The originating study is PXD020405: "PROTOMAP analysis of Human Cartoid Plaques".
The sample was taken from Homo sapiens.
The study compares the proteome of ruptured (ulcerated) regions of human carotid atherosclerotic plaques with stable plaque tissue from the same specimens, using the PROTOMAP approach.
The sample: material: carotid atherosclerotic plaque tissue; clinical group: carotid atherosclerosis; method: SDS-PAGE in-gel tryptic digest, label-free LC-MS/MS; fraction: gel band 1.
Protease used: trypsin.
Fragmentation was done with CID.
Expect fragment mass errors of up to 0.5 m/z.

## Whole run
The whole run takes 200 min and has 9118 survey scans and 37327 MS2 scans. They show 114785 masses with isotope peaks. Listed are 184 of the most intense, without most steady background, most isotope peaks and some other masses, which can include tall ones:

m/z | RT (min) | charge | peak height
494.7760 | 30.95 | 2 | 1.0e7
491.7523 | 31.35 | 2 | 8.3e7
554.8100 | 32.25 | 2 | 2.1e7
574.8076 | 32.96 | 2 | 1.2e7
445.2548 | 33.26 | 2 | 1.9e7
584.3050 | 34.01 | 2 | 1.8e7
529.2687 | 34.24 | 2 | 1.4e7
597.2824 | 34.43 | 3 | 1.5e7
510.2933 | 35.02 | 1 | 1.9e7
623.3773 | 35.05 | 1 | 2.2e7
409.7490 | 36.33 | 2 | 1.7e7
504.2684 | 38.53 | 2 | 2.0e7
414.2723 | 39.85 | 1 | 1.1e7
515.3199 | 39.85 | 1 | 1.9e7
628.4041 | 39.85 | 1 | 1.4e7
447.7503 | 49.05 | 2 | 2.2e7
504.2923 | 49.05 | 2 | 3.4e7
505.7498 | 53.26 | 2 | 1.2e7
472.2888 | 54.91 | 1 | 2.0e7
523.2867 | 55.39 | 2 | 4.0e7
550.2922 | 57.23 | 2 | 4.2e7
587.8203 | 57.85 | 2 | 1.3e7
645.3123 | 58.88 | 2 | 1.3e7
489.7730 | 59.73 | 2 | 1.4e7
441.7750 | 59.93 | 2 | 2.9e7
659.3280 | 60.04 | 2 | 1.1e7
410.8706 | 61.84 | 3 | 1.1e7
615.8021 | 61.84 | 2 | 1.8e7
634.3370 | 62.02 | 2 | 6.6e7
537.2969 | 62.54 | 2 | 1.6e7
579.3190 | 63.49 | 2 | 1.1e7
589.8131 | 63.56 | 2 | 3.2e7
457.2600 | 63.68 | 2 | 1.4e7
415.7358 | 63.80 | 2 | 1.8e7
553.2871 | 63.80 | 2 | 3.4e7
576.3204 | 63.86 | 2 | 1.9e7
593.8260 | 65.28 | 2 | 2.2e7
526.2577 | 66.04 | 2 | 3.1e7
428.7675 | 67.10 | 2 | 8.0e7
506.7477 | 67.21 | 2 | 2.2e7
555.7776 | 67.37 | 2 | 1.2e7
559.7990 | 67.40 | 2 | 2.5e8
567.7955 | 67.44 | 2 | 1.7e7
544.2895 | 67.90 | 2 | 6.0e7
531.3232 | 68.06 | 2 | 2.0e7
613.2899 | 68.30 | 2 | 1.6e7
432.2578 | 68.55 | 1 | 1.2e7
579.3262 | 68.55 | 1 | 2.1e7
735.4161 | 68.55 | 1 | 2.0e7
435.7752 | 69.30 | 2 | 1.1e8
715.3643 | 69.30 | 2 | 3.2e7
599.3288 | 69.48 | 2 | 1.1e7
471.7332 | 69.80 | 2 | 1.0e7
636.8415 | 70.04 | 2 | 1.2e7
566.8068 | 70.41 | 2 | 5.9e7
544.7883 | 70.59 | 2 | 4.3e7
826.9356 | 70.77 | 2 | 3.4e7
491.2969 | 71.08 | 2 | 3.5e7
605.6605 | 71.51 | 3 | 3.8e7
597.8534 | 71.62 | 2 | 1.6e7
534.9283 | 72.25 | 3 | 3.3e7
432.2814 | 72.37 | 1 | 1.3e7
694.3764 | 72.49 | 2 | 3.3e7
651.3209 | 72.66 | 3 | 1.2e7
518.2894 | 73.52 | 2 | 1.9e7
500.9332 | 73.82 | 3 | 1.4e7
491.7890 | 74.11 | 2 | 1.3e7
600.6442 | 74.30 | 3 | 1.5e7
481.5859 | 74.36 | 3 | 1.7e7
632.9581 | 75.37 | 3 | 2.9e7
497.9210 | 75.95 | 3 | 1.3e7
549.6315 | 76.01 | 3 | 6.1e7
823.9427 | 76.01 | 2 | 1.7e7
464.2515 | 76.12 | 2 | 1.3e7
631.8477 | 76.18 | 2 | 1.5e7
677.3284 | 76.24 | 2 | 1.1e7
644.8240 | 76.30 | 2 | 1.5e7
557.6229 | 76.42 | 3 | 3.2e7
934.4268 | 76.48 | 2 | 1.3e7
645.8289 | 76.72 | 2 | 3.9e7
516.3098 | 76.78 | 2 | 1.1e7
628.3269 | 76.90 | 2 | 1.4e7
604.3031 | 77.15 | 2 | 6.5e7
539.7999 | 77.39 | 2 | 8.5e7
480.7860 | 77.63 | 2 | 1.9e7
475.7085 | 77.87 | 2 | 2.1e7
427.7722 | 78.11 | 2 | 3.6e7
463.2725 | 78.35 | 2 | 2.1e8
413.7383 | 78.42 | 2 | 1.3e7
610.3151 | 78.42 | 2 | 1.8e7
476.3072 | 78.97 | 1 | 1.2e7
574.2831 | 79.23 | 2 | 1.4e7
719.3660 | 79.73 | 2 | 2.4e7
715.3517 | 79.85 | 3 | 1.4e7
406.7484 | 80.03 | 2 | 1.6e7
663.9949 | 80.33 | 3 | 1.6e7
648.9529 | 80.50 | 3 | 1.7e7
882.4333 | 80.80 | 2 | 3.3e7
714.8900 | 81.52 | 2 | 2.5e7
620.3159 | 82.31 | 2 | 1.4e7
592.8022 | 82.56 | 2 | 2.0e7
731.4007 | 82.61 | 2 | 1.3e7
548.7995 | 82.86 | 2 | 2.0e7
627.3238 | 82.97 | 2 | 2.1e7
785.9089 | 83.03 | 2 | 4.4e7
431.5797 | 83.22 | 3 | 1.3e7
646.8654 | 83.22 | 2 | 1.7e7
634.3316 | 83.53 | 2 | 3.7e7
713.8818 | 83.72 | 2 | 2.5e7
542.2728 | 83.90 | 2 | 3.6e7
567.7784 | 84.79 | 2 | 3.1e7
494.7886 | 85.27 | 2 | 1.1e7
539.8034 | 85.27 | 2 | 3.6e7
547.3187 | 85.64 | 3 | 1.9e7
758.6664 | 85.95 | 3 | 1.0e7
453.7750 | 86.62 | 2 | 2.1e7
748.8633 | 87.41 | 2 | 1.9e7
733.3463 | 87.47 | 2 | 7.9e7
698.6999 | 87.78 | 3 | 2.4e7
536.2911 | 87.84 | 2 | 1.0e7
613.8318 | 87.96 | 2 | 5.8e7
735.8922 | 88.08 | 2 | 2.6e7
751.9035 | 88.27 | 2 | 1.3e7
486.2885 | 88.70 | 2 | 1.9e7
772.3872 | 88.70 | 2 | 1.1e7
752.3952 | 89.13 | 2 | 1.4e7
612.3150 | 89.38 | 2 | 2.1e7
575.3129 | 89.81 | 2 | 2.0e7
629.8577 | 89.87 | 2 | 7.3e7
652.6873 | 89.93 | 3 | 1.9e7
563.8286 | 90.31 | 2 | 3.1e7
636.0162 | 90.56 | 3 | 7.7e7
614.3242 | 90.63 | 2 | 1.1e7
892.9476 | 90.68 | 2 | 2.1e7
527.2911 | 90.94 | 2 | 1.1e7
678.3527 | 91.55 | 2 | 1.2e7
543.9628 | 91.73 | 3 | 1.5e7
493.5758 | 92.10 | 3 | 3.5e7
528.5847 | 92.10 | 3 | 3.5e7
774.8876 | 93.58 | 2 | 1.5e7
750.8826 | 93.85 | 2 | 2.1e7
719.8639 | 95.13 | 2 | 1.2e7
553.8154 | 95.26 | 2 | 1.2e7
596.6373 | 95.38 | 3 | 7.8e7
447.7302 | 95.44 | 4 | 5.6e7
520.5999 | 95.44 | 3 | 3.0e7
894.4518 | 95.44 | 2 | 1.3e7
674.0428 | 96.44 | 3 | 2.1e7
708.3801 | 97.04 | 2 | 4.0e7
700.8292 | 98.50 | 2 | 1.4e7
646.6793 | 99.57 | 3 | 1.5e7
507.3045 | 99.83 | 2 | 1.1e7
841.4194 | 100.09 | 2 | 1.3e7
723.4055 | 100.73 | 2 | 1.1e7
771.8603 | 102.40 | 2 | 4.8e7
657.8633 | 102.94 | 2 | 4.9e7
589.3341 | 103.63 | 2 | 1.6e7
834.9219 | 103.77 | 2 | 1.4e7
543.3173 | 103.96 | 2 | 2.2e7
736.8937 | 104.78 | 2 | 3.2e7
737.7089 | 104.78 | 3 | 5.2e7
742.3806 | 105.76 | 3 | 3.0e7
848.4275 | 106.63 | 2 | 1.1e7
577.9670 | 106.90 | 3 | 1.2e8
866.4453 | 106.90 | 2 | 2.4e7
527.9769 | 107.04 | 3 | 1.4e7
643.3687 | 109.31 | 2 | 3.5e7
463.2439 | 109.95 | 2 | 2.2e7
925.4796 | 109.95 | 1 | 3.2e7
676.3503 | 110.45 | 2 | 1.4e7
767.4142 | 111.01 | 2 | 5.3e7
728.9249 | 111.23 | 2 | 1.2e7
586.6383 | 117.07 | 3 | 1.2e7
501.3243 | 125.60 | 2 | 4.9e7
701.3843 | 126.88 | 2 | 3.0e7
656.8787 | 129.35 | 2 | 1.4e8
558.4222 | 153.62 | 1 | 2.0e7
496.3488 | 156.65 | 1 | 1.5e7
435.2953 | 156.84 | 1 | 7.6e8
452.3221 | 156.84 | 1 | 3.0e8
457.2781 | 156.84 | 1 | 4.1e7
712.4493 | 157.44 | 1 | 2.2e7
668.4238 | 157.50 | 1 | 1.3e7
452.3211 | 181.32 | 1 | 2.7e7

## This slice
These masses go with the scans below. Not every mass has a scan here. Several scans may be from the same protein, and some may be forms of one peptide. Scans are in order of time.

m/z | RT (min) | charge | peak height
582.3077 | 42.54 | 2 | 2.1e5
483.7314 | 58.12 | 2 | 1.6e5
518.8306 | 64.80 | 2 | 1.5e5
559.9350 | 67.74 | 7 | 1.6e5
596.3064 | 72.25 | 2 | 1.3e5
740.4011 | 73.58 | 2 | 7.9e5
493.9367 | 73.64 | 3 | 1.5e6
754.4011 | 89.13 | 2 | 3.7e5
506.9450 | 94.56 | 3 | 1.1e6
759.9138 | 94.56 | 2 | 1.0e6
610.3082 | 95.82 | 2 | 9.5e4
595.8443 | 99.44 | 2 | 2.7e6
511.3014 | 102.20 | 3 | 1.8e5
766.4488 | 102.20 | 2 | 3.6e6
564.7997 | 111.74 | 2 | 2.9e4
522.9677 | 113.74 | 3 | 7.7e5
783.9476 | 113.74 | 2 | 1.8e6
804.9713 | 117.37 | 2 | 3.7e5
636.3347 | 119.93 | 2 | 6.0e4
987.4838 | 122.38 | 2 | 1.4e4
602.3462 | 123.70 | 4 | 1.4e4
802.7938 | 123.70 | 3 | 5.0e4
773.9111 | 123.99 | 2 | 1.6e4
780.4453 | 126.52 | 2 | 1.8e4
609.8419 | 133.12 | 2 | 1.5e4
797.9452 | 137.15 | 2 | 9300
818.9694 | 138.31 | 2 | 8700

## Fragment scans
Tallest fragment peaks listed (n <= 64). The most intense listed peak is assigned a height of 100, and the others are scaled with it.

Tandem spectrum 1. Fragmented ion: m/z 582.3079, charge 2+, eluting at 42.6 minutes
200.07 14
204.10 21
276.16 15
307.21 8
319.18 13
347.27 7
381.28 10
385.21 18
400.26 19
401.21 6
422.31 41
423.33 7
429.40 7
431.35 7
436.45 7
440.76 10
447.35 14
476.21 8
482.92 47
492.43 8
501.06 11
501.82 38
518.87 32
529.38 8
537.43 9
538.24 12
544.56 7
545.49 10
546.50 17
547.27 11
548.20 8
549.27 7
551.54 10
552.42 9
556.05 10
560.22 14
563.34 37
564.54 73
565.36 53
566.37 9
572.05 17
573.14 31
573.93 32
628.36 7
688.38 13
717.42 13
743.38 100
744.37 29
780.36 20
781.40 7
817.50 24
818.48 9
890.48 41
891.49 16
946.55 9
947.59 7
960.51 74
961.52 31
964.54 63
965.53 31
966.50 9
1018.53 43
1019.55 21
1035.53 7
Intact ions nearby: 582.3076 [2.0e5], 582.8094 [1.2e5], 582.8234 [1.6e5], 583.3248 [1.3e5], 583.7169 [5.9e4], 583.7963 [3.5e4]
Proposed sequence: AQFEQLKDGK
Confidence: firm, 99%
Assigned peaks:
- 204.10: y2+ +GK
- 447.35: y4+ +KD
- 560.22: y5+ +L
- 688.38: y6+ +Q
- 817.50: y7+ +E
- 964.54: y8+ +F
- 482.92: y8++
- 200.07: b2+ +AQ
- 347.27: b3+ +F
- 476.21: b4+ +E
- 717.42: b6+ +QL
- 960.51: b8+ +KD
- 429.40: y4-H2O+
- 946.55: y8-H2O+
- 319.18: y3+ or a3+
- 573.14: precursor-H2O++
- 818.48: y7+ iso1
- 961.52: b8+ iso1
- 965.53: y8+ iso1

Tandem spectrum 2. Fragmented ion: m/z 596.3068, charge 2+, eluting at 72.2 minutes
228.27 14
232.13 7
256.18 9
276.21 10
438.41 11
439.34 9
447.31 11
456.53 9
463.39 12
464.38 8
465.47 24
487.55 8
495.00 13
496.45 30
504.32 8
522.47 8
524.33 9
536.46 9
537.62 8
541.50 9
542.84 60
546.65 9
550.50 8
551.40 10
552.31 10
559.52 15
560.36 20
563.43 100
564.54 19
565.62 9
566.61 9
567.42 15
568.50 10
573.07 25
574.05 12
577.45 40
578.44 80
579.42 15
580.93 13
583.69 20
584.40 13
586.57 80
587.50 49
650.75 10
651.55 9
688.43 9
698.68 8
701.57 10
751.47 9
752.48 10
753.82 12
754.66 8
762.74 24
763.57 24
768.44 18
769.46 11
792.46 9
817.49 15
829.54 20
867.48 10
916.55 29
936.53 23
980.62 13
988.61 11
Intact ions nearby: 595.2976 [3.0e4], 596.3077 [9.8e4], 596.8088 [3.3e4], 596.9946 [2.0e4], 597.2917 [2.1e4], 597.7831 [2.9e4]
Against scan 1, this peptide measures about 28.00 Da heavier. Recurring here: scan 1's y4+, y5+, y6+ and y7+. Moved by the same mass: that scan's b2+ to 228.27, b4+ to 504.32, b8+ to 988.61.
Proposed sequence: [+27.9949]-AQFEQLKDGK
Confidence: tentative, 55%
Next best: FQVEQIGENK (speculative, 15%)
Different peptides fit this precursor.
Assigned peaks, taking the likeliest candidate:
- 447.31: y4+
- 560.36: y5+ +L
- 688.43: y6+ +Q
- 817.49: y7+ +E
- 228.27: b2+ +[+27.9949]-AQ
- 504.32: b4+ +FE
- 988.61: b8+

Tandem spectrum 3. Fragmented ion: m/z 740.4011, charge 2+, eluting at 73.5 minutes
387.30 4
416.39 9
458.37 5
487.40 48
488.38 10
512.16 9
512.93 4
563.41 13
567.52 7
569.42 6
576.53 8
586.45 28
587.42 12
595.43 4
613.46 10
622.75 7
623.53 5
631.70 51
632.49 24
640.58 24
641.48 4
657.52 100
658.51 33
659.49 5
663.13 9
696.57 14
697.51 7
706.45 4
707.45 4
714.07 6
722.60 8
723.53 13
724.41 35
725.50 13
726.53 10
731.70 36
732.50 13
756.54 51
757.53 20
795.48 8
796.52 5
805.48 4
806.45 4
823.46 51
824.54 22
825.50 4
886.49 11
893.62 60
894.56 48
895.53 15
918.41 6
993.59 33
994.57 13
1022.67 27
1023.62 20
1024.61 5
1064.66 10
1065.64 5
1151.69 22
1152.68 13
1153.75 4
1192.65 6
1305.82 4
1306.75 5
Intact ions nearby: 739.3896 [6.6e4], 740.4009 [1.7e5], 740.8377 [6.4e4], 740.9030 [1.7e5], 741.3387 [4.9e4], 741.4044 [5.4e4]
Proposed sequence: SLQEEHVAVAQLR
Confidence: firm, 99%
Assigned peaks:
- 416.39: y3+ +QLR
- 487.40: y4+ +A
- 586.45: y5+ +V
- 657.52: y6+ +A
- 756.54: y7+ +V
- 893.62: y8+ +H
- 1022.67: y9+ +E
- 512.16: y9++
- 1151.69: y10+ +E
- 576.53: y10++
- 640.58: y11++ +Q
- 458.37: b4+
- 724.41: b6+ +EH
- 823.46: b7+ +V
- 993.59: b9+ +AV
- 1064.66: b10+ +A
- 1192.65: b11+ +Q
- 1305.82: b12+ +L
- 706.45: b6-H2O+
- 805.48: b7-H2O+
- 806.45: b7-NH3+
- 795.48: a7+
- 731.70: precursor-H2O++
- 488.38: y4+ iso1
- 658.51: y6+ iso1
- 725.50: b6+ iso1
- 757.53: y7+ iso1
- 824.54: b7+ iso1
- 994.57: b9+ iso1
- 1023.62: y9+ iso1
- 1065.64: b10+ iso1
- 1152.68: y10+ iso1

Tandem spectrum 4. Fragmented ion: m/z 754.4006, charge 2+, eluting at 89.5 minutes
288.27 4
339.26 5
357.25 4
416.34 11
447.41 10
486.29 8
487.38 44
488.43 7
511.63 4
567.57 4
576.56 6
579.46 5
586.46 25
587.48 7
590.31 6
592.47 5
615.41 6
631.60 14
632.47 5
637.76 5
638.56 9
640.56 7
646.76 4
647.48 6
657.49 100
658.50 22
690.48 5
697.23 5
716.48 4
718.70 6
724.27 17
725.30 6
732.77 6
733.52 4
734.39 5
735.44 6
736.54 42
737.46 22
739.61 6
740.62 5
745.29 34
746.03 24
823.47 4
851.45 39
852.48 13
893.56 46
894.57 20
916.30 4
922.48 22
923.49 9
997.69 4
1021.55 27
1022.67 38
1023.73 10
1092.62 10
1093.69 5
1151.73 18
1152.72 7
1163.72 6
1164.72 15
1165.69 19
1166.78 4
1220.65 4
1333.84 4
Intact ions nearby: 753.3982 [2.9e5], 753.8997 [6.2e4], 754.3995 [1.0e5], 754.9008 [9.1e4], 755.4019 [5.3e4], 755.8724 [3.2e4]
Relative to scan 3, this peptide measures about 28.00 Da heavier. Shared peaks include scan 3's y3+, y4+, y5+, y6+, y8+, y9+, y10+ and y10++. Shifted by that mass: that scan's b4+ to 486.29, b7+ to 851.45, b9+ to 1021.55, b10+ to 1092.62, b11+ to 1220.65.
Proposed sequence: [+27.9949]-SLQEEHVAVAQLR
Confidence: fair, 75%
Next best: S[+27.9949]LQEEHVAVAQLR (speculative, 10%)
Same sequence; the site is what is uncertain.
Assigned peaks, taking the likeliest candidate:
- 288.27: y2+ +LR
- 416.34: y3+ +Q
- 487.38: y4+ +A
- 586.46: y5+ +V
- 657.49: y6+ +A
- 893.56: y8+ +HV
- 447.41: y8++
- 1022.67: y9+ +E
- 1151.73: y10+ +E
- 576.56: y10++
- 357.25: b3+ +[+27.9949]-SLQ
- 486.29: b4+ +E
- 615.41: b5+ +E
- 851.45: b7+ +HV
- 922.48: b8+ +A
- 1021.55: b9+ +V
- 1092.62: b10+ +A
- 1220.65: b11+ +Q
- 1333.84: b12+ +L
- 739.61: y7-NH3+
- 631.60: y11-H2O++
- 339.26: b3-H2O+
- 734.39: b6-H2O+
- 735.44: b6-NH3+
- 823.47: a7+
- 745.29: precursor-H2O++
- 488.43: y4+ iso1
- 658.50: y6+ iso1
- 852.48: b7+ iso1
- 894.57: y8+ iso1
- 923.49: b8+ iso1
- 1023.73: y9+ iso1
- 1093.69: b10+ iso1
- 1152.72: y10+ iso1

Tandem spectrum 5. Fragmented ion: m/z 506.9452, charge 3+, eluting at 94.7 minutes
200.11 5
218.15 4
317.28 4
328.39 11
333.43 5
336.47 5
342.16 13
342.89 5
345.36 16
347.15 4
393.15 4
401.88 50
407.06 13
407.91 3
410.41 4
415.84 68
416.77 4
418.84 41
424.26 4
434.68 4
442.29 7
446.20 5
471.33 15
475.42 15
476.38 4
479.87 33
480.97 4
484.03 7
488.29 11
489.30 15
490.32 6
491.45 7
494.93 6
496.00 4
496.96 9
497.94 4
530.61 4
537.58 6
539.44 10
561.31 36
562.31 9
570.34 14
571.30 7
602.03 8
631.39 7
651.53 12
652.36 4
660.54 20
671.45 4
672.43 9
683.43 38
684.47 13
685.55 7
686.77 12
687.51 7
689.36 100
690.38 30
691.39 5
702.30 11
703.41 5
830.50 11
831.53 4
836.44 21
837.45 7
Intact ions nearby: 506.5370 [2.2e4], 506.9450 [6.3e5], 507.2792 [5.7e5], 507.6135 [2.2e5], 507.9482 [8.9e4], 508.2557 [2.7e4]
Proposed sequence: AKLEQLFQDEVAK
Confidence: firm, 99%
Assigned peaks:
- 218.15: y2+ +AK
- 317.28: y3+ +V
- 446.20: y4+ +E
- 561.31: y5+ +D
- 689.36: y6+ +Q
- 345.36: y6++
- 836.44: y7+ +F
- 418.84: y7++
- 475.42: y8++ +L
- 539.44: y9++ +Q
- 660.54: y11++ +LE
- 442.29: b4+
- 570.34: b5+ +Q
- 683.43: b6+ +L
- 342.16: b6++
- 830.50: b7+ +F
- 415.84: b7++
- 479.87: b8++ +Q
- 686.77: b12++
- 424.26: b4-H2O+
- 651.53: b11++ or y11-H2O++
- 562.31: y5+ iso1
- 571.30: b5+ iso1
- 684.47: b6+ iso1
- 690.38: y6+ iso1
- 831.53: b7+ iso1
- 837.45: y7+ iso1

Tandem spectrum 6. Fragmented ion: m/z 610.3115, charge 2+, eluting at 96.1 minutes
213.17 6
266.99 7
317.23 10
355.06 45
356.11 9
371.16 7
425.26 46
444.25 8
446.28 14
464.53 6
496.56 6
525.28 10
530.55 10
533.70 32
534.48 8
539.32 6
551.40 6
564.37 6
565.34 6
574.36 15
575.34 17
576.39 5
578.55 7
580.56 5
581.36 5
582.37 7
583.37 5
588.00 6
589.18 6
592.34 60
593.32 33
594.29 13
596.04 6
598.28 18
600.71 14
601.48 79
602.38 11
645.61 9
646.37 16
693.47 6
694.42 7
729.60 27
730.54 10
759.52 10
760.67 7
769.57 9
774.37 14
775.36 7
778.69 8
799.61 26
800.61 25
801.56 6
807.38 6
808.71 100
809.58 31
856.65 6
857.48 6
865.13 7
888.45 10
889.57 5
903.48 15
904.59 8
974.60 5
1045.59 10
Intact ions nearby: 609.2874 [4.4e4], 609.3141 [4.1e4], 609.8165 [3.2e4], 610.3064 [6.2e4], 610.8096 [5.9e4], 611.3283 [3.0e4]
Proposed sequence: [+27.9949]-FRELAEEAAR
Confidence: tentative, 40%
Assigned peaks:
- 317.23: y3+ +AAR
- 446.28: y4+ +E
- 575.34: y5+ +E
- 646.37: y6+ +A
- 759.52: y7+ +L
- 888.45: y8+ +E
- 574.36: b4+
- 774.37: b6+ +AE
- 903.48: b7+ +E
- 974.60: b8+ +A
- 1045.59: b9+ +A
- 444.25: b3-NH3+
- 601.48: precursor-H2O++
- 576.39: y5+ iso1
- 775.36: b6+ iso1
- 889.57: y8+ iso1
- 904.59: b7+ iso1

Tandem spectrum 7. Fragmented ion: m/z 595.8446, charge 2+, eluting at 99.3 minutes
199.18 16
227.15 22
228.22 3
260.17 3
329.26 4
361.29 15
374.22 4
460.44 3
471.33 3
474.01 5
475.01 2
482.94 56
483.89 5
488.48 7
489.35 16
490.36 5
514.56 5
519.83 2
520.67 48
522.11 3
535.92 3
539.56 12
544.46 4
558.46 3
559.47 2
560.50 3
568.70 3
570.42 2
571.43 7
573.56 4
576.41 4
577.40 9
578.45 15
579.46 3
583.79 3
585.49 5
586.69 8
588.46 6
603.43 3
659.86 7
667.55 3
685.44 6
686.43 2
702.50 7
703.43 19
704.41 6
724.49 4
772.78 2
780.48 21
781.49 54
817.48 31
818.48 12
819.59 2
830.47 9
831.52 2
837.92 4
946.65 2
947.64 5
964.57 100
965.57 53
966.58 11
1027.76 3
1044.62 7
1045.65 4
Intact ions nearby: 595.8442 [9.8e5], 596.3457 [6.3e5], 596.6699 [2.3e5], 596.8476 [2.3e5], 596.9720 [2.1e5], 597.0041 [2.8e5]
Proposed sequence: LLFNDVQTLK
Confidence: firm, 99%
Assigned peaks:
- 260.17: y2+ +LK
- 361.29: y3+ +T
- 489.35: y4+ +Q
- 588.46: y5+ +V
- 703.43: y6+ +D
- 817.48: y7+ +N
- 964.57: y8+ +F
- 482.94: y8++
- 539.56: y9++ +L
- 227.15: b2+ +LL
- 374.22: b3+ +F
- 488.48: b4+ +N
- 603.43: b5+ +D
- 702.50: b6+ +V
- 830.47: b7+ +Q
- 1044.62: b9+ +TL
- 570.42: y5-H2O+
- 571.43: y5-NH3+
- 199.18: a2+
- 490.36: y4+ iso1
- 704.41: y6+ iso1
- 818.48: y7+ iso1
- 831.52: b7+ iso1
- 965.57: y8+ iso1
- 1045.65: b9+ iso1

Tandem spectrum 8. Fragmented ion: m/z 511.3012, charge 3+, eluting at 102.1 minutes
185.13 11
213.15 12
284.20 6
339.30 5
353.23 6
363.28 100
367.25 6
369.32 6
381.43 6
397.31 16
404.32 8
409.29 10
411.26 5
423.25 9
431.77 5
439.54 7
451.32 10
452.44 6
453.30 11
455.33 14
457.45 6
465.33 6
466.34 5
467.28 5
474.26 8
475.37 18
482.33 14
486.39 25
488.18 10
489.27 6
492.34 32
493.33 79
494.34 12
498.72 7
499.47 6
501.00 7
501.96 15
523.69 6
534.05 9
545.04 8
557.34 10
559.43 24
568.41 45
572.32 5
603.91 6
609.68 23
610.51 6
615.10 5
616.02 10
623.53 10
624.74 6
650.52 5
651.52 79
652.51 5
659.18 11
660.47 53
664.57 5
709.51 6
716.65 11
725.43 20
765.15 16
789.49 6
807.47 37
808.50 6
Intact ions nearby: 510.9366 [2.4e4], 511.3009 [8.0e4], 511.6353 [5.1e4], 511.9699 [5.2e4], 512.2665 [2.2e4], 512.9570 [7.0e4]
Proposed sequence: VLALPEPSPAAPTLR
Confidence: firm, 99%
Assigned peaks:
- 486.39: y4+
- 557.34: y5+ +A
- 725.43: y7+ +PA
- 363.28: y7++
- 455.33: y9++ +PS
- 568.41: y11++ +PE
- 660.47: y13++ +AL
- 213.15: b2+ +VL
- 284.20: b3+ +A
- 397.31: b4+ +L
- 807.47: b8+
- 404.32: b8++
- 488.18: b10++ +PA
- 572.32: b12++ +AP
- 559.43: y11-H2O++
- 616.02: y12-H2O++
- 651.52: y13-H2O++
- 789.49: b8-H2O+
- 185.13: a2+
- 369.32: a4+
- 808.50: b8+ iso1

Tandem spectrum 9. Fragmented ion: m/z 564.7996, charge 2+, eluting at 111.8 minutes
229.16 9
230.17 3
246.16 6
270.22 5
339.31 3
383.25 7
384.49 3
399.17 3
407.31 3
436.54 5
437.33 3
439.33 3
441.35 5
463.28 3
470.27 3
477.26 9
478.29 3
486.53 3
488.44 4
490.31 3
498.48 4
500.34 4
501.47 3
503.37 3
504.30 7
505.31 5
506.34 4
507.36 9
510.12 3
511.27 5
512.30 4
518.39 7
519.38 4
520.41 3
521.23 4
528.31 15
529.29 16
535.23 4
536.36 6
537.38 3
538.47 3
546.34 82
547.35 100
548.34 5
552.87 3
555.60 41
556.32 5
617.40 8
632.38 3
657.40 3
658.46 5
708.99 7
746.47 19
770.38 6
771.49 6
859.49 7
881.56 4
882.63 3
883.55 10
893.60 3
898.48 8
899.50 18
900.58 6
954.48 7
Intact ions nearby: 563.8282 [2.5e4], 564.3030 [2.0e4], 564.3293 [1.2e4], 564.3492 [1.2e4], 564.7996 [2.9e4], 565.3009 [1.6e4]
Proposed sequence: [+27.9949]-QLLEEELAR
Confidence: good, 90%
Assigned peaks:
- 246.16: y2+ +AR
- 617.40: y5+ +EEL
- 746.47: y6+ +E
- 859.49: y7+ +L
- 270.22: b2+ +[+27.9949]-QL
- 383.25: b3+ +L
- 770.38: b6+ +EEE
- 883.55: b7+ +L
- 954.48: b8+ +A
- 229.16: y2-NH3+
- 470.27: y4-H2O+
- 555.60: precursor-H2O++

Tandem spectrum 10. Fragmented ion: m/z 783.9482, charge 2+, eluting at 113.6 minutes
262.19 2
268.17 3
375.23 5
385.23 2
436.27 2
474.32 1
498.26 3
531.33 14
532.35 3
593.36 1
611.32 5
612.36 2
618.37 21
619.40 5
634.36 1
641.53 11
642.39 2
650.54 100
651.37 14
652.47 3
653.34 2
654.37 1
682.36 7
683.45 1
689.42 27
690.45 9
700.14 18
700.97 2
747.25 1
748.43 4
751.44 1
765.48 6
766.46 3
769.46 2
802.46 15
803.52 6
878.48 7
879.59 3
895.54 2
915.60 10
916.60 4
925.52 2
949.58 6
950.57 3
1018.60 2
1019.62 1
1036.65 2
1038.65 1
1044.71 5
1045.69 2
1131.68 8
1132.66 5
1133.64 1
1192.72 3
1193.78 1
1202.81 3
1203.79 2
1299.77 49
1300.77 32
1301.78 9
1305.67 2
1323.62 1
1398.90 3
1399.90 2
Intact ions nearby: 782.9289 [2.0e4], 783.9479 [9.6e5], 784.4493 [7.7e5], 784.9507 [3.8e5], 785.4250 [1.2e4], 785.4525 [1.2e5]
Proposed sequence: APVPASELLASGVLSR
Confidence: firm, 99%
Assigned peaks:
- 262.19: y2+ +SR
- 375.23: y3+ +L
- 474.32: y4+ +V
- 531.33: y5+ +G
- 618.37: y6+ +S
- 689.42: y7+ +A
- 802.46: y8+ +L
- 915.60: y9+ +L
- 1044.71: y10+ +E
- 1131.68: y11+ +S
- 1202.81: y12+ +A
- 1299.77: y13+ +P
- 650.54: y13++
- 1398.90: y14+ +V
- 700.14: y14++
- 268.17: b3+ +APV
- 436.27: b5+ +PA
- 765.48: b8+ +SEL
- 878.48: b9+ +L
- 949.58: b10+ +A
- 1036.65: b11+ +S
- 1192.72: b13+ +GV
- 1305.67: b14+ +L
- 641.53: y13-H2O++
- 634.36: b7-H2O+
- 1018.60: b11-H2O+
- 532.35: y5+ iso1
- 619.40: y6+ iso1
- 690.45: y7+ iso1
- 766.46: b8+ iso1
- 803.52: y8+ iso1
- 879.59: b9+ iso1
- 916.60: y9+ iso1
- 950.57: b10+ iso1
- 1019.62: b11-H2O+ iso1
- 1045.69: y10+ iso1
- 1132.66: y11+ iso1
- 1193.78: b13+ iso1
- 1203.79: y12+ iso1
- 1300.77: y13+ iso1
- 1399.90: y14+ iso1

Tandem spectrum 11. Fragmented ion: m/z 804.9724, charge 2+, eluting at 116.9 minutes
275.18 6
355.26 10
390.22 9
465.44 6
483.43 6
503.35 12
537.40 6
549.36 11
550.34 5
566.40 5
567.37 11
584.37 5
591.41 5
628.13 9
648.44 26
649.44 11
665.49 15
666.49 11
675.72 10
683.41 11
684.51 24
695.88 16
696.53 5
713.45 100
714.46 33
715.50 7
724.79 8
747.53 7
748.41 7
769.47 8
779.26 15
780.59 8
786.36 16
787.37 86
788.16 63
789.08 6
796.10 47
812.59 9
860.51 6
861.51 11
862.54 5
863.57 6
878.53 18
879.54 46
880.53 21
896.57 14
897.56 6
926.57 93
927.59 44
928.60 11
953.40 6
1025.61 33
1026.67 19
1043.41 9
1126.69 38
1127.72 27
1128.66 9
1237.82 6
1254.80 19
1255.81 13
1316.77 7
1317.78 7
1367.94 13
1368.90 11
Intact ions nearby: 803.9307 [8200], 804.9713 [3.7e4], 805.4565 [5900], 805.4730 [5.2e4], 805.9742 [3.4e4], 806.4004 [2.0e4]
Proposed sequence: QLLQTVNVPIIDGAK
Confidence: firm, 99%
Assigned peaks:
- 275.18: y3+ +GAK
- 390.22: y4+ +D
- 503.35: y5+ +I
- 713.45: y7+ +PI
- 812.59: y8+ +V
- 926.57: y9+ +N
- 1025.61: y10+ +V
- 1126.69: y11+ +T
- 1254.80: y12+ +Q
- 628.13: y12++
- 1367.94: y13+ +L
- 684.51: y13++
- 355.26: b3+ +QLL
- 483.43: b4+ +Q
- 584.37: b5+ +T
- 683.41: b6+ +V
- 896.57: b8+ +NV
- 696.53: y7-NH3+
- 1237.82: y12-NH3+
- 465.44: b4-H2O+
- 566.40: b5-H2O+
- 567.37: b5-NH3+
- 665.49: b6-H2O+
- 878.53: b8-H2O+
- 879.54: b8-NH3+
- 1316.77: b12-H2O+
- 1317.78: b12-NH3+
- 769.47: a7+
- 796.10: precursor-H2O++
- 714.46: y7+ iso1
- 880.53: b8-NH3+ iso1
- 897.56: b8+ iso1
- 927.59: y9+ iso1
- 1026.67: y10+ iso1
- 1127.72: y11+ iso1
- 1255.81: y12+ iso1
- 1368.90: y13+ iso1

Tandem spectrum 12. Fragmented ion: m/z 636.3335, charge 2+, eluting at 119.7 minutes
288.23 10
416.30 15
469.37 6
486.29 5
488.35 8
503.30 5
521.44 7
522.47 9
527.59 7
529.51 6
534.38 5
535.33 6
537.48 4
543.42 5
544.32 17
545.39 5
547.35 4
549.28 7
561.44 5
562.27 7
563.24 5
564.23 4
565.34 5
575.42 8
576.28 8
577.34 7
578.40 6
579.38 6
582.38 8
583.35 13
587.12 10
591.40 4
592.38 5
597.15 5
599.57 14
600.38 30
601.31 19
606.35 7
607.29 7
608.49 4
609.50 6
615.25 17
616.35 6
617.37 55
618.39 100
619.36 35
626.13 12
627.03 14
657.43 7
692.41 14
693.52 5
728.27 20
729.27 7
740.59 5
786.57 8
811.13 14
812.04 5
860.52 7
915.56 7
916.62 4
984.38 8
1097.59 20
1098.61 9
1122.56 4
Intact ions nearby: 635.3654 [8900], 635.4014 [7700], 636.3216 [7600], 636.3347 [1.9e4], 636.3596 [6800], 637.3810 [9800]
Proposed sequence: [+27.9949]-SIQEELQQLR
Confidence: good, 85%
Assigned peaks:
- 288.23: y2+ +LR
- 416.30: y3+ +Q
- 544.32: y4+ +Q
- 657.43: y5+ +L
- 786.57: y6+ +E
- 915.56: y7+ +E
- 522.47: y8++ +Q
- 486.29: b4+
- 615.25: b5+ +E
- 728.27: b6+ +L
- 984.38: b8+ +QQ
- 1097.59: b9+ +L
- 545.39: y4+ iso1
- 616.35: b5+ iso1
- 729.27: b6+ iso1
- 916.62: y7+ iso1
- 1098.61: b9+ iso1

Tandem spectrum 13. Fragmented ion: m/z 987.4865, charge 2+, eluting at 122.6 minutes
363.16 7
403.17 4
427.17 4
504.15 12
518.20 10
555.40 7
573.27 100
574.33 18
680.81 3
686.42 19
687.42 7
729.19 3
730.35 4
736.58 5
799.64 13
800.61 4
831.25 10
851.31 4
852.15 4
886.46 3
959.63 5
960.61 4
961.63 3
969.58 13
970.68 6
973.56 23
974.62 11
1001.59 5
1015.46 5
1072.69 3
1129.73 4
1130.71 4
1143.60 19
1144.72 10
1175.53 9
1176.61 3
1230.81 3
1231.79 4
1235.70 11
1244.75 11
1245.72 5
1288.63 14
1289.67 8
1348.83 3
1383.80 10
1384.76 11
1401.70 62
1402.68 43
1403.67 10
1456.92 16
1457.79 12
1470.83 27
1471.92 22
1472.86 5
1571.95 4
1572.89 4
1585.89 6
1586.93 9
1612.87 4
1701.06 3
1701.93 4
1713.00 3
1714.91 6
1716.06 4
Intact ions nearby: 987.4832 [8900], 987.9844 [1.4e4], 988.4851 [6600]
Proposed sequence: C[+57.0215]VEDPETGLC[+71.0371]LLPLTDK
Confidence: fair, 75%
Assigned peaks:
- 363.16: y3+ +TDK
- 573.27: y5+ +PL
- 686.42: y6+ +L
- 799.64: y7+ +L
- 973.56: y8+ +C[+71.0371]
- 1143.60: y10+ +GL
- 1244.75: y11+ +T
- 1470.83: y13+ +PE
- 1585.89: y14+ +D
- 1714.91: y15+ +E
- 504.15: b4+
- 730.35: b6+ +PE
- 831.25: b7+ +T
- 1001.59: b9+ +GL
- 1175.53: b10+ +C[+71.0371]
- 1288.63: b11+ +L
- 1401.70: b12+ +L
- 555.40: y5-H2O+
- 574.33: y5+ iso1
- 800.61: y7+ iso1
- 974.62: y8+ iso1
- 1144.72: y10+ iso1
- 1176.61: b10+ iso1
- 1245.72: y11+ iso1
- 1289.67: b11+ iso1
- 1402.68: b12+ iso1
- 1471.92: y13+ iso1
- 1716.06: y15+ iso1

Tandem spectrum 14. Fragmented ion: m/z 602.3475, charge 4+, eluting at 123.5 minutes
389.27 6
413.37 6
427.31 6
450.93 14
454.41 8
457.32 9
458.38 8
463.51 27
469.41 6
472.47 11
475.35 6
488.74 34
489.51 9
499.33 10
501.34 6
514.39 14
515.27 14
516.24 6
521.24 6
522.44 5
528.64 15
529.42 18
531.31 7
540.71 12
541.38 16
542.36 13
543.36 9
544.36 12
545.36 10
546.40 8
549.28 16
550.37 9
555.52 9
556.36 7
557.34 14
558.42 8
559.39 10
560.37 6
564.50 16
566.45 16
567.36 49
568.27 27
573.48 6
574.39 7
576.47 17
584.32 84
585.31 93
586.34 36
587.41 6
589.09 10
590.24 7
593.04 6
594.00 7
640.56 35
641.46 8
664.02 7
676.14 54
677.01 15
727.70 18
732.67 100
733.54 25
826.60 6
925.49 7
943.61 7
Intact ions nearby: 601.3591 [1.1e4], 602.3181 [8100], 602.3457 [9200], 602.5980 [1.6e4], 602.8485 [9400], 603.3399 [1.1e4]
Proposed sequence: LLTESVNSVIAQAPPVAQEALKK
Confidence: firm, 99%
Assigned peaks:
- 576.47: y11++
- 640.56: y12++ +Q
- 676.14: y13++ +A
- 732.67: y14++ +I
- 488.74: y14+++
- 727.70: y21+++
- 457.32: b4+
- 544.36: b5+ +S
- 943.61: b9+
- 564.50: b11++ +IA
- 664.02: b13++ +QA
- 925.49: b9-H2O+
- 555.52: b11-H2O++

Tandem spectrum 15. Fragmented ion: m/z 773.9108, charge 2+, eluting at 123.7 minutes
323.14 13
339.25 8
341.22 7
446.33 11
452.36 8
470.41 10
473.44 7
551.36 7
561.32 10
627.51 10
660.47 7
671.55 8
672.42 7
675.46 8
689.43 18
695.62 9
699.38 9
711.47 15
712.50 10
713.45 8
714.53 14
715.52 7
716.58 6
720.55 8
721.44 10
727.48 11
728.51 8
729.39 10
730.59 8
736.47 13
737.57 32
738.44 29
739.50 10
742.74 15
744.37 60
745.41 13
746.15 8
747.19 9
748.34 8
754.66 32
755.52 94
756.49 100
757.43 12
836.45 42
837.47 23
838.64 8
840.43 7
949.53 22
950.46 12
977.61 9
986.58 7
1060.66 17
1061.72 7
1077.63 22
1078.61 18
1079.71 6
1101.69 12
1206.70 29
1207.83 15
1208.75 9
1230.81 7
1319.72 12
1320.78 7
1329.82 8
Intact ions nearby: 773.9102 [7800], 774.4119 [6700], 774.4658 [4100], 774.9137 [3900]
Relative to scan 5, the neutral mass is about 27.99 Da heavier. Recurring here: scan 5's y4+, y5+, y6+, y7+ and y11++. Moved by the same mass: that scan's b4+ to 470.41, b6+ to 711.47.
Proposed sequence: [+27.9949]-AKLEQLFQDEVAK
Confidence: fair, 75%
Assigned peaks:
- 446.33: y4+
- 561.32: y5+ +D
- 689.43: y6+ +Q
- 836.45: y7+ +F
- 949.53: y8+ +L
- 1077.63: y9+ +Q
- 1206.70: y10+ +E
- 1319.72: y11+ +L
- 660.47: y11++
- 341.22: b3+ +[+27.9949]-AKL
- 470.41: b4+ +E
- 711.47: b6+ +QL
- 986.58: b8+ +FQ
- 1101.69: b9+ +D
- 551.36: b9++
- 1230.81: b10+ +E
- 1329.82: b11+ +V
- 452.36: b4-H2O+
- 840.43: b7-H2O+
- 837.47: y7+ iso1
- 950.46: y8+ iso1
- 1078.61: y9+ iso1
- 1207.83: y10+ iso1
- 1320.78: y11+ iso1

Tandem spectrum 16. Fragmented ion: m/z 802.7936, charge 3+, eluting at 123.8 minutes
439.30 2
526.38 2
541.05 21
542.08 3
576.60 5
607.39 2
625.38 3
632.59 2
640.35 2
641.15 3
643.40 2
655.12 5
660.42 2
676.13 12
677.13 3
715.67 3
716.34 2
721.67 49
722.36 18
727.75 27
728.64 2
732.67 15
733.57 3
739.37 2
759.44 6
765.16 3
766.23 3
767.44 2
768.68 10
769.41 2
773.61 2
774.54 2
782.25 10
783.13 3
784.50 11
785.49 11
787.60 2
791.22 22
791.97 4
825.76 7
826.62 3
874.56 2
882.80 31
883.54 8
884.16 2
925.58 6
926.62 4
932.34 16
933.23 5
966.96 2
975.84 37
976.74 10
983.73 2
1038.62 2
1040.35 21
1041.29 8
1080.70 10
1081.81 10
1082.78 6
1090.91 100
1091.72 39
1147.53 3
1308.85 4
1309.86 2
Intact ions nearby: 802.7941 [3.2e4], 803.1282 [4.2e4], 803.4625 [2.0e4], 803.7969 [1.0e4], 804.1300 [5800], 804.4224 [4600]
The same neutral mass as scan 14, at another charge and at about the same time. Shared peaks include scan 14's y11++, y13++, y14++ and y21+++.
Proposed sequence: LLTESVNSVIAQAPPVAQEALKK
Confidence: firm, 99%
Assigned peaks:
- 716.34: y6+
- 1080.70: y10+
- 541.05: y10++
- 576.60: y11++ +A
- 676.13: y13++ +AQ
- 732.67: y14++ +I
- 782.25: y15++ +V
- 825.76: y16++ +S
- 882.80: y17++ +N
- 932.34: y18++ +V
- 975.84: y19++ +S
- 1040.35: y20++ +E
- 1090.91: y21++ +T
- 727.75: y21+++
- 643.40: b6+
- 769.41: y7-H2O+
- 1081.81: y21-H2O++
- 721.67: y21-H2O+++
- 625.38: b6-H2O+
- 925.58: b9-H2O+

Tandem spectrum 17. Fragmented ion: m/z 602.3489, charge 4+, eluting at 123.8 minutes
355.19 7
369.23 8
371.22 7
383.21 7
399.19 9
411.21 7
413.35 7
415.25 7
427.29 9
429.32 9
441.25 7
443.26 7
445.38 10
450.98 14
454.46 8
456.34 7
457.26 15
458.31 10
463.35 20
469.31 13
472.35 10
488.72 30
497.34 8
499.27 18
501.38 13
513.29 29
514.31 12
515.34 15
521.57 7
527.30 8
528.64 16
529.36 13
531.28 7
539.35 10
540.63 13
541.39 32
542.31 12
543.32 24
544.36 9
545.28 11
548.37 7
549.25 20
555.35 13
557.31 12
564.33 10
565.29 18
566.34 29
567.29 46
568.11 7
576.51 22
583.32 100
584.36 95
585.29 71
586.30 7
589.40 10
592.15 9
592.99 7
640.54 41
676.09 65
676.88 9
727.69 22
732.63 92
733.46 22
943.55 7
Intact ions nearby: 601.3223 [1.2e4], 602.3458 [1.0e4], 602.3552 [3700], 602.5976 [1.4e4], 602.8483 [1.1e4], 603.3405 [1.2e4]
The same precursor as scan 14 and at about the same time. The peaks in common include scan 14's b9+, b11++, y11++, y12++, y13++, y14++, y14+++ and y21+++.
Proposed sequence: LLTESVNSVIAQAPPVAQEALKK
Confidence: good, 90%
Assigned peaks:
- 576.51: y11++
- 640.54: y12++ +Q
- 676.09: y13++ +A
- 732.63: y14++ +I
- 488.72: y14+++
- 727.69: y21+++
- 457.26: b4+
- 943.55: b9+
- 564.33: b11++ +IA
- 371.22: y3-NH3+
- 441.25: y4-H2O+

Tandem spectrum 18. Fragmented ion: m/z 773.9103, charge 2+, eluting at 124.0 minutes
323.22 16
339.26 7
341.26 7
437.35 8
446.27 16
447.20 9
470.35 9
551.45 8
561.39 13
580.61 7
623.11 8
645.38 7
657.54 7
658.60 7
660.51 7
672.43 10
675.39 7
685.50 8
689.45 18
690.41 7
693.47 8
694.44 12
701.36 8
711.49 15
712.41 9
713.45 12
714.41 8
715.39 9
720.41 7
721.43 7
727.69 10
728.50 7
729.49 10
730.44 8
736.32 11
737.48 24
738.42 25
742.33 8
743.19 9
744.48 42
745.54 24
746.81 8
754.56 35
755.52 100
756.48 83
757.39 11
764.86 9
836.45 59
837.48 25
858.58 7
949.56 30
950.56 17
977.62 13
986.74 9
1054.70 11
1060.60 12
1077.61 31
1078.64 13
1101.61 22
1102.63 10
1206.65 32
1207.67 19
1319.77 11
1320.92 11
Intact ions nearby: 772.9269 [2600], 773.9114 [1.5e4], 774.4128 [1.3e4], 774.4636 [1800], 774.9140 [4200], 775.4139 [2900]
Against scan 5, this peptide measures about 27.99 Da heavier. The peaks in common include scan 5's y4+, y5+, y6+, y7+ and y11++. Shifted by that mass: that scan's b4+ to 470.35, b6+ to 711.49, b7+ to 858.58.
Proposed sequence: [+27.9949]-AKLEQLFQDEVAK
Confidence: fair, 70%
Next best: AK[+27.9949]LEQLFQDEVAK (speculative, 5%)
Same sequence; the site is what is uncertain.
Assigned peaks, taking the likeliest candidate:
- 446.27: y4+
- 561.39: y5+ +D
- 689.45: y6+ +Q
- 836.45: y7+ +F
- 949.56: y8+ +L
- 1077.61: y9+ +Q
- 1206.65: y10+ +E
- 1319.77: y11+ +L
- 660.51: y11++
- 341.26: b3+ +[+27.9949]-AKL
- 470.35: b4+ +E
- 711.49: b6+ +QL
- 858.58: b7+ +F
- 1101.61: b9+ +QD
- 551.45: b9++
- 1060.60: y9-NH3+
- 323.22: b3-H2O+
- 693.47: b6-H2O+
- 694.44: b6-NH3+
- 764.86: precursor-H2O++
- 690.41: y6+ iso1
- 712.41: b6+ iso1
- 837.48: y7+ iso1
- 950.56: y8+ iso1
- 1078.64: y9+ iso1
- 1102.63: b9+ iso1
- 1207.67: y10+ iso1
- 1320.92: y11+ iso1

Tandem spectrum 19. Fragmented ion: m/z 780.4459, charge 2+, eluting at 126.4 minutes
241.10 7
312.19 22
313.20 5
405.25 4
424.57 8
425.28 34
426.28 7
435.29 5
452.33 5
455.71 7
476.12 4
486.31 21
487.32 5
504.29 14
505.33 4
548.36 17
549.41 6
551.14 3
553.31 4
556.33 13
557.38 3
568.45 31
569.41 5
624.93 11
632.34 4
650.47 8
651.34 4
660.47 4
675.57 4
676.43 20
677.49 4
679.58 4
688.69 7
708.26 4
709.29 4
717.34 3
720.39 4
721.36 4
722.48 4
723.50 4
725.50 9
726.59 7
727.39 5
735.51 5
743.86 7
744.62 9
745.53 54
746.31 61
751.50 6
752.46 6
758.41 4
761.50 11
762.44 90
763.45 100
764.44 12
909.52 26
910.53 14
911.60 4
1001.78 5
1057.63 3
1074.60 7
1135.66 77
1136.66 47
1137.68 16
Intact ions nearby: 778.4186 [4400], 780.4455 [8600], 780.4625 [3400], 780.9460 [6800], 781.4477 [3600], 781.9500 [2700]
Against scan 8, this peptide measures about 28.00 Da heavier. Shared peaks include scan 8's y4+, y5+, y7+, y11++ and y13++. Moved by the same mass: scan 8's b2+ to 241.10, b3+ to 312.19, b4+ to 425.28.
Proposed sequence: [+27.9949]-VLALPEPSPAAPTLR
Confidence: fair, 80%
Assigned peaks:
- 486.31: y4+
- 557.38: y5+ +A
- 725.50: y7+ +PA
- 909.52: y9+ +PS
- 1135.66: y11+ +PE
- 568.45: y11++
- 624.93: y12++ +L
- 660.47: y13++ +A
- 241.10: b2+ +[+27.9949]-VL
- 312.19: b3+ +A
- 425.28: b4+ +L
- 1074.60: b11+
- 504.29: b5-H2O+
- 720.39: a7+
- 426.28: b4+ iso1
- 487.32: y4+ iso1
- 910.53: y9+ iso1
- 1136.66: y11+ iso1

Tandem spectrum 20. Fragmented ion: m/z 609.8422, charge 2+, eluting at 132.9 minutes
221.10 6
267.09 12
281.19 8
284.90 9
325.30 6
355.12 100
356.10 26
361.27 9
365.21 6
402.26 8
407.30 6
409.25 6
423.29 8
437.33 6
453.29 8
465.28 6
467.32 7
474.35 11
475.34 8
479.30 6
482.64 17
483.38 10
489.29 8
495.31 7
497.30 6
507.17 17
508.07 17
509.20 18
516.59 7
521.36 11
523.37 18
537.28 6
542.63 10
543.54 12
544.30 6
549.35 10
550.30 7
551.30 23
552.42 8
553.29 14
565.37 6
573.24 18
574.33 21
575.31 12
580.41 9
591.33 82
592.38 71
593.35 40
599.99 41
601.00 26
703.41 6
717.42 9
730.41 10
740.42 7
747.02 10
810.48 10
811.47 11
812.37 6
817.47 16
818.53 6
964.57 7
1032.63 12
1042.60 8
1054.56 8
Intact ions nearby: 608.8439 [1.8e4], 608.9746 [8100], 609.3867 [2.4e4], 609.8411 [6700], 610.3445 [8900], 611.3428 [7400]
Proposed sequence: [+27.9949]-LLFNDVQTLK
Confidence: speculative, 30%
Assigned peaks:
- 361.27: y3+ +TLK
- 489.29: y4+ +Q
- 703.41: y6+ +DV
- 817.47: y7+ +N
- 409.25: y7++
- 964.57: y8+ +F
- 402.26: b3+ +[+27.9949]-LLF
- 730.41: b6+ +NDV
- 1054.56: b9-H2O+
- 818.53: y7+ iso1

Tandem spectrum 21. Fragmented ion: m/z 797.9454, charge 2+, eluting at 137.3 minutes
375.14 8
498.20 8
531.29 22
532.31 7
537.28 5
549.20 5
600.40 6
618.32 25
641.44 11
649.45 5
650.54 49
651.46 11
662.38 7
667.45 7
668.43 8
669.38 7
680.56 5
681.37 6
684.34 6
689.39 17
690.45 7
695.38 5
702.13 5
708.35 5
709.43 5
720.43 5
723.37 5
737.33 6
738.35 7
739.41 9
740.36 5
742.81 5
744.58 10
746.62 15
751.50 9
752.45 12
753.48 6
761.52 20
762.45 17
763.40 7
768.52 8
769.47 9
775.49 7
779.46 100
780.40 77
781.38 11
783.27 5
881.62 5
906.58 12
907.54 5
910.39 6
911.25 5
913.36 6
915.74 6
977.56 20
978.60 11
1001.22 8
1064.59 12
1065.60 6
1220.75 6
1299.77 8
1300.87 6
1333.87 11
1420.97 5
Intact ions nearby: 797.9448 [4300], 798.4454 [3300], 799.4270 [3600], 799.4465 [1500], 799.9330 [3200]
Relative to scan 10, this peptide measures about 27.99 Da heavier. Shared peaks include scan 10's y5+, y6+, y7+, y13+ and y13++. Moved by the same mass: that scan's b9+ to 906.58, b10+ to 977.56, b11+ to 1064.59, b13+ to 1220.75, b14+ to 1333.87.
Proposed sequence: [+27.9949]-APVPASELLASGVLSR
Confidence: fair, 75%
Assigned peaks:
- 531.29: y5+
- 618.32: y6+ +S
- 689.39: y7+ +A
- 1299.77: y13+
- 650.54: y13++
- 906.58: b9+
- 977.56: b10+ +A
- 1064.59: b11+ +S
- 1220.75: b13+ +GV
- 1333.87: b14+ +L
- 600.40: y6-H2O+
- 641.44: y13-H2O++
- 739.41: y15-H2O++
- 662.38: b7-H2O+
- 775.49: b8-H2O+
- 375.14: b4-H2O+ or y3+
- 532.31: y5+ iso1
- 690.45: y7+ iso1
- 907.54: b9+ iso1
- 978.60: b10+ iso1
- 1065.60: b11+ iso1
- 1300.87: y13+ iso1

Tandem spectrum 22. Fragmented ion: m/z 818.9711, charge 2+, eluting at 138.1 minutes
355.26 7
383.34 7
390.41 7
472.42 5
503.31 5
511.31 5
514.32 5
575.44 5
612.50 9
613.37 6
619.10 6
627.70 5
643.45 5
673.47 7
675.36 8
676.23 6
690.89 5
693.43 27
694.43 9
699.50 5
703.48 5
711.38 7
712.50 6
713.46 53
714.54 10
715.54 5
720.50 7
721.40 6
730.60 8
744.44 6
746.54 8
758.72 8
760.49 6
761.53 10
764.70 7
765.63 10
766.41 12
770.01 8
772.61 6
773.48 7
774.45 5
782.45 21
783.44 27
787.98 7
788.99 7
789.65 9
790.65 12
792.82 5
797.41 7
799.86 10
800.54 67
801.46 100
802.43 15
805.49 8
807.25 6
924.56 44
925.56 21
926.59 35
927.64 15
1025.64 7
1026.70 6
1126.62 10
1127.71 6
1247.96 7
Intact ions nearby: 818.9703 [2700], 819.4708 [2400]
Compared with scan 11, the neutral mass is about 28.00 Da heavier. Shared peaks include scan 11's y5+, y7+, y9+, y10+ and y11+. Moved by the same mass: scan 11's b3+ to 383.34, b4+ to 511.31, b5+ to 612.50, b6+ to 711.38, b8+ to 924.56.
Proposed sequence: [+27.9949]-QLLQTVNVPIIDGAK
Confidence: good, 90%
Assigned peaks:
- 503.31: y5+
- 713.46: y7+ +PI
- 926.59: y9+ +NV
- 1025.64: y10+ +V
- 1126.62: y11+ +T
- 383.34: b3+ +[+27.9949]-QLL
- 511.31: b4+ +Q
- 612.50: b5+ +T
- 711.38: b6+ +V
- 924.56: b8+ +NV
- 693.43: b6-H2O+
- 355.26: a3+
- 714.54: y7+ iso1
- 925.56: b8+ iso1
- 927.64: y9+ iso1
- 1026.70: y10+ iso1
- 1127.71: y11+ iso1

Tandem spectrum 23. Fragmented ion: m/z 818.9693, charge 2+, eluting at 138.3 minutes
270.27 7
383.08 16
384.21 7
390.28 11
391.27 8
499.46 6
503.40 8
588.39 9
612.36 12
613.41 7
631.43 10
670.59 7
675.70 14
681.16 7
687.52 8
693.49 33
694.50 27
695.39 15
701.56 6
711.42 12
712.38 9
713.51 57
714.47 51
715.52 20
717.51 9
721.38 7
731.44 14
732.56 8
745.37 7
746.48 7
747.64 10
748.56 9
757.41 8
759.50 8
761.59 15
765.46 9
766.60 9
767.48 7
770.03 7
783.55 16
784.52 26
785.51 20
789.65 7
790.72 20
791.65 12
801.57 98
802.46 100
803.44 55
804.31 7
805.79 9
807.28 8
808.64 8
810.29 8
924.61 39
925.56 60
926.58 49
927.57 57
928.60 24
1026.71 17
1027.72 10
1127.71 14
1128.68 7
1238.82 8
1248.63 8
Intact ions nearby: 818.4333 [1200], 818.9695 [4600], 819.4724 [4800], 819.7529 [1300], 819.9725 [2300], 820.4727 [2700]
Same precursor as scan 22 and at about the same time. The peaks in common include that scan's b3+, b5+, b6+, b8+, y5+, y7+ and y9+.
Proposed sequence: [+27.9949]-QLLQTVNVPIIDGAK
Confidence: good, 90%
Assigned peaks:
- 390.28: y4+
- 503.40: y5+ +I
- 713.51: y7+ +PI
- 926.58: y9+ +NV
- 270.27: b2+ +[+27.9949]-QL
- 383.08: b3+ +L
- 612.36: b5+ +QT
- 711.42: b6+ +V
- 924.61: b8+ +NV
- 693.49: b6-H2O+
- 807.28: b7-H2O+
- 808.64: b7-NH3+

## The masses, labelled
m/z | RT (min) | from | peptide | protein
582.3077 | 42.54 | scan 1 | AQFEQLKDGK | PLEC
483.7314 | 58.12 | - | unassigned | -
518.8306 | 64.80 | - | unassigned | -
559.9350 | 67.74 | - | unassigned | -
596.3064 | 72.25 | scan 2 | [+27.9949]-AQFEQLKDGK (uncertain) | PLEC, if the peptide is right
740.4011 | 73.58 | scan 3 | SLQEEHVAVAQLR | PLEC
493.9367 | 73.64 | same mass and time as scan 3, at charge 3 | SLQEEHVAVAQLR | PLEC
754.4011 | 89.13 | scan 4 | [+27.9949]-SLQEEHVAVAQLR (site uncertain) | PLEC
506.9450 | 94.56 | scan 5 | AKLEQLFQDEVAK | PLEC
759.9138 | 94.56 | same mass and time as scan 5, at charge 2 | AKLEQLFQDEVAK | PLEC
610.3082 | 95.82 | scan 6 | [+27.9949]-FRELAEEAAR (only a guess) | PLEC, if the peptide is right
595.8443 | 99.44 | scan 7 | LLFNDVQTLK | PLEC
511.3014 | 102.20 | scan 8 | VLALPEPSPAAPTLR | PLEC
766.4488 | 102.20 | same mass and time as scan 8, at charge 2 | VLALPEPSPAAPTLR | PLEC
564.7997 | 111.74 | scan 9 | [+27.9949]-QLLEEELAR | PLEC
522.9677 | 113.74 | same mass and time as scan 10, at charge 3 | APVPASELLASGVLSR | PLEC
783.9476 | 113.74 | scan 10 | APVPASELLASGVLSR | PLEC
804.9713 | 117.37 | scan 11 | QLLQTVNVPIIDGAK | AKAP12
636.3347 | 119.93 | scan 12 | [+27.9949]-SIQEELQQLR | PLEC
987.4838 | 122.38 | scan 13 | C[+57.0215]VEDPETGLC[+71.0371]LLPLTDK (uncertain) | PLEC, if the peptide is right
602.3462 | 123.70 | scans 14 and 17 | LLTESVNSVIAQAPPVAQEALKK | DMD
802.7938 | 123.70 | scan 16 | LLTESVNSVIAQAPPVAQEALKK | DMD
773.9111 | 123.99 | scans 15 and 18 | [+27.9949]-AKLEQLFQDEVAK (uncertain) | PLEC, if the peptide is right
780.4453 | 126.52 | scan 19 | [+27.9949]-VLALPEPSPAAPTLR (uncertain) | PLEC, if the peptide is right
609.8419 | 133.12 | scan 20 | [+27.9949]-LLFNDVQTLK (only a guess) | PLEC, if the peptide is right
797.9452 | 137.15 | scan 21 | [+27.9949]-APVPASELLASGVLSR (uncertain) | PLEC, if the peptide is right
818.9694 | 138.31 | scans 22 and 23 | [+27.9949]-QLLQTVNVPIIDGAK | AKAP12

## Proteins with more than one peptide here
- Scans 1, 3, 4, 5, 7, 8, 9, 10 and 12: 8 peptides of Plectin (PLEC, Q15149). These scans cover residues 588-597, 1187-1201, 1554-1563, 1732-1744, 1867-1875, 2651-2663 and 3447-3472 of its 4684 residues. Scans 2, 6, 13, 15, 18, 19, 20 and 21 may belong here too.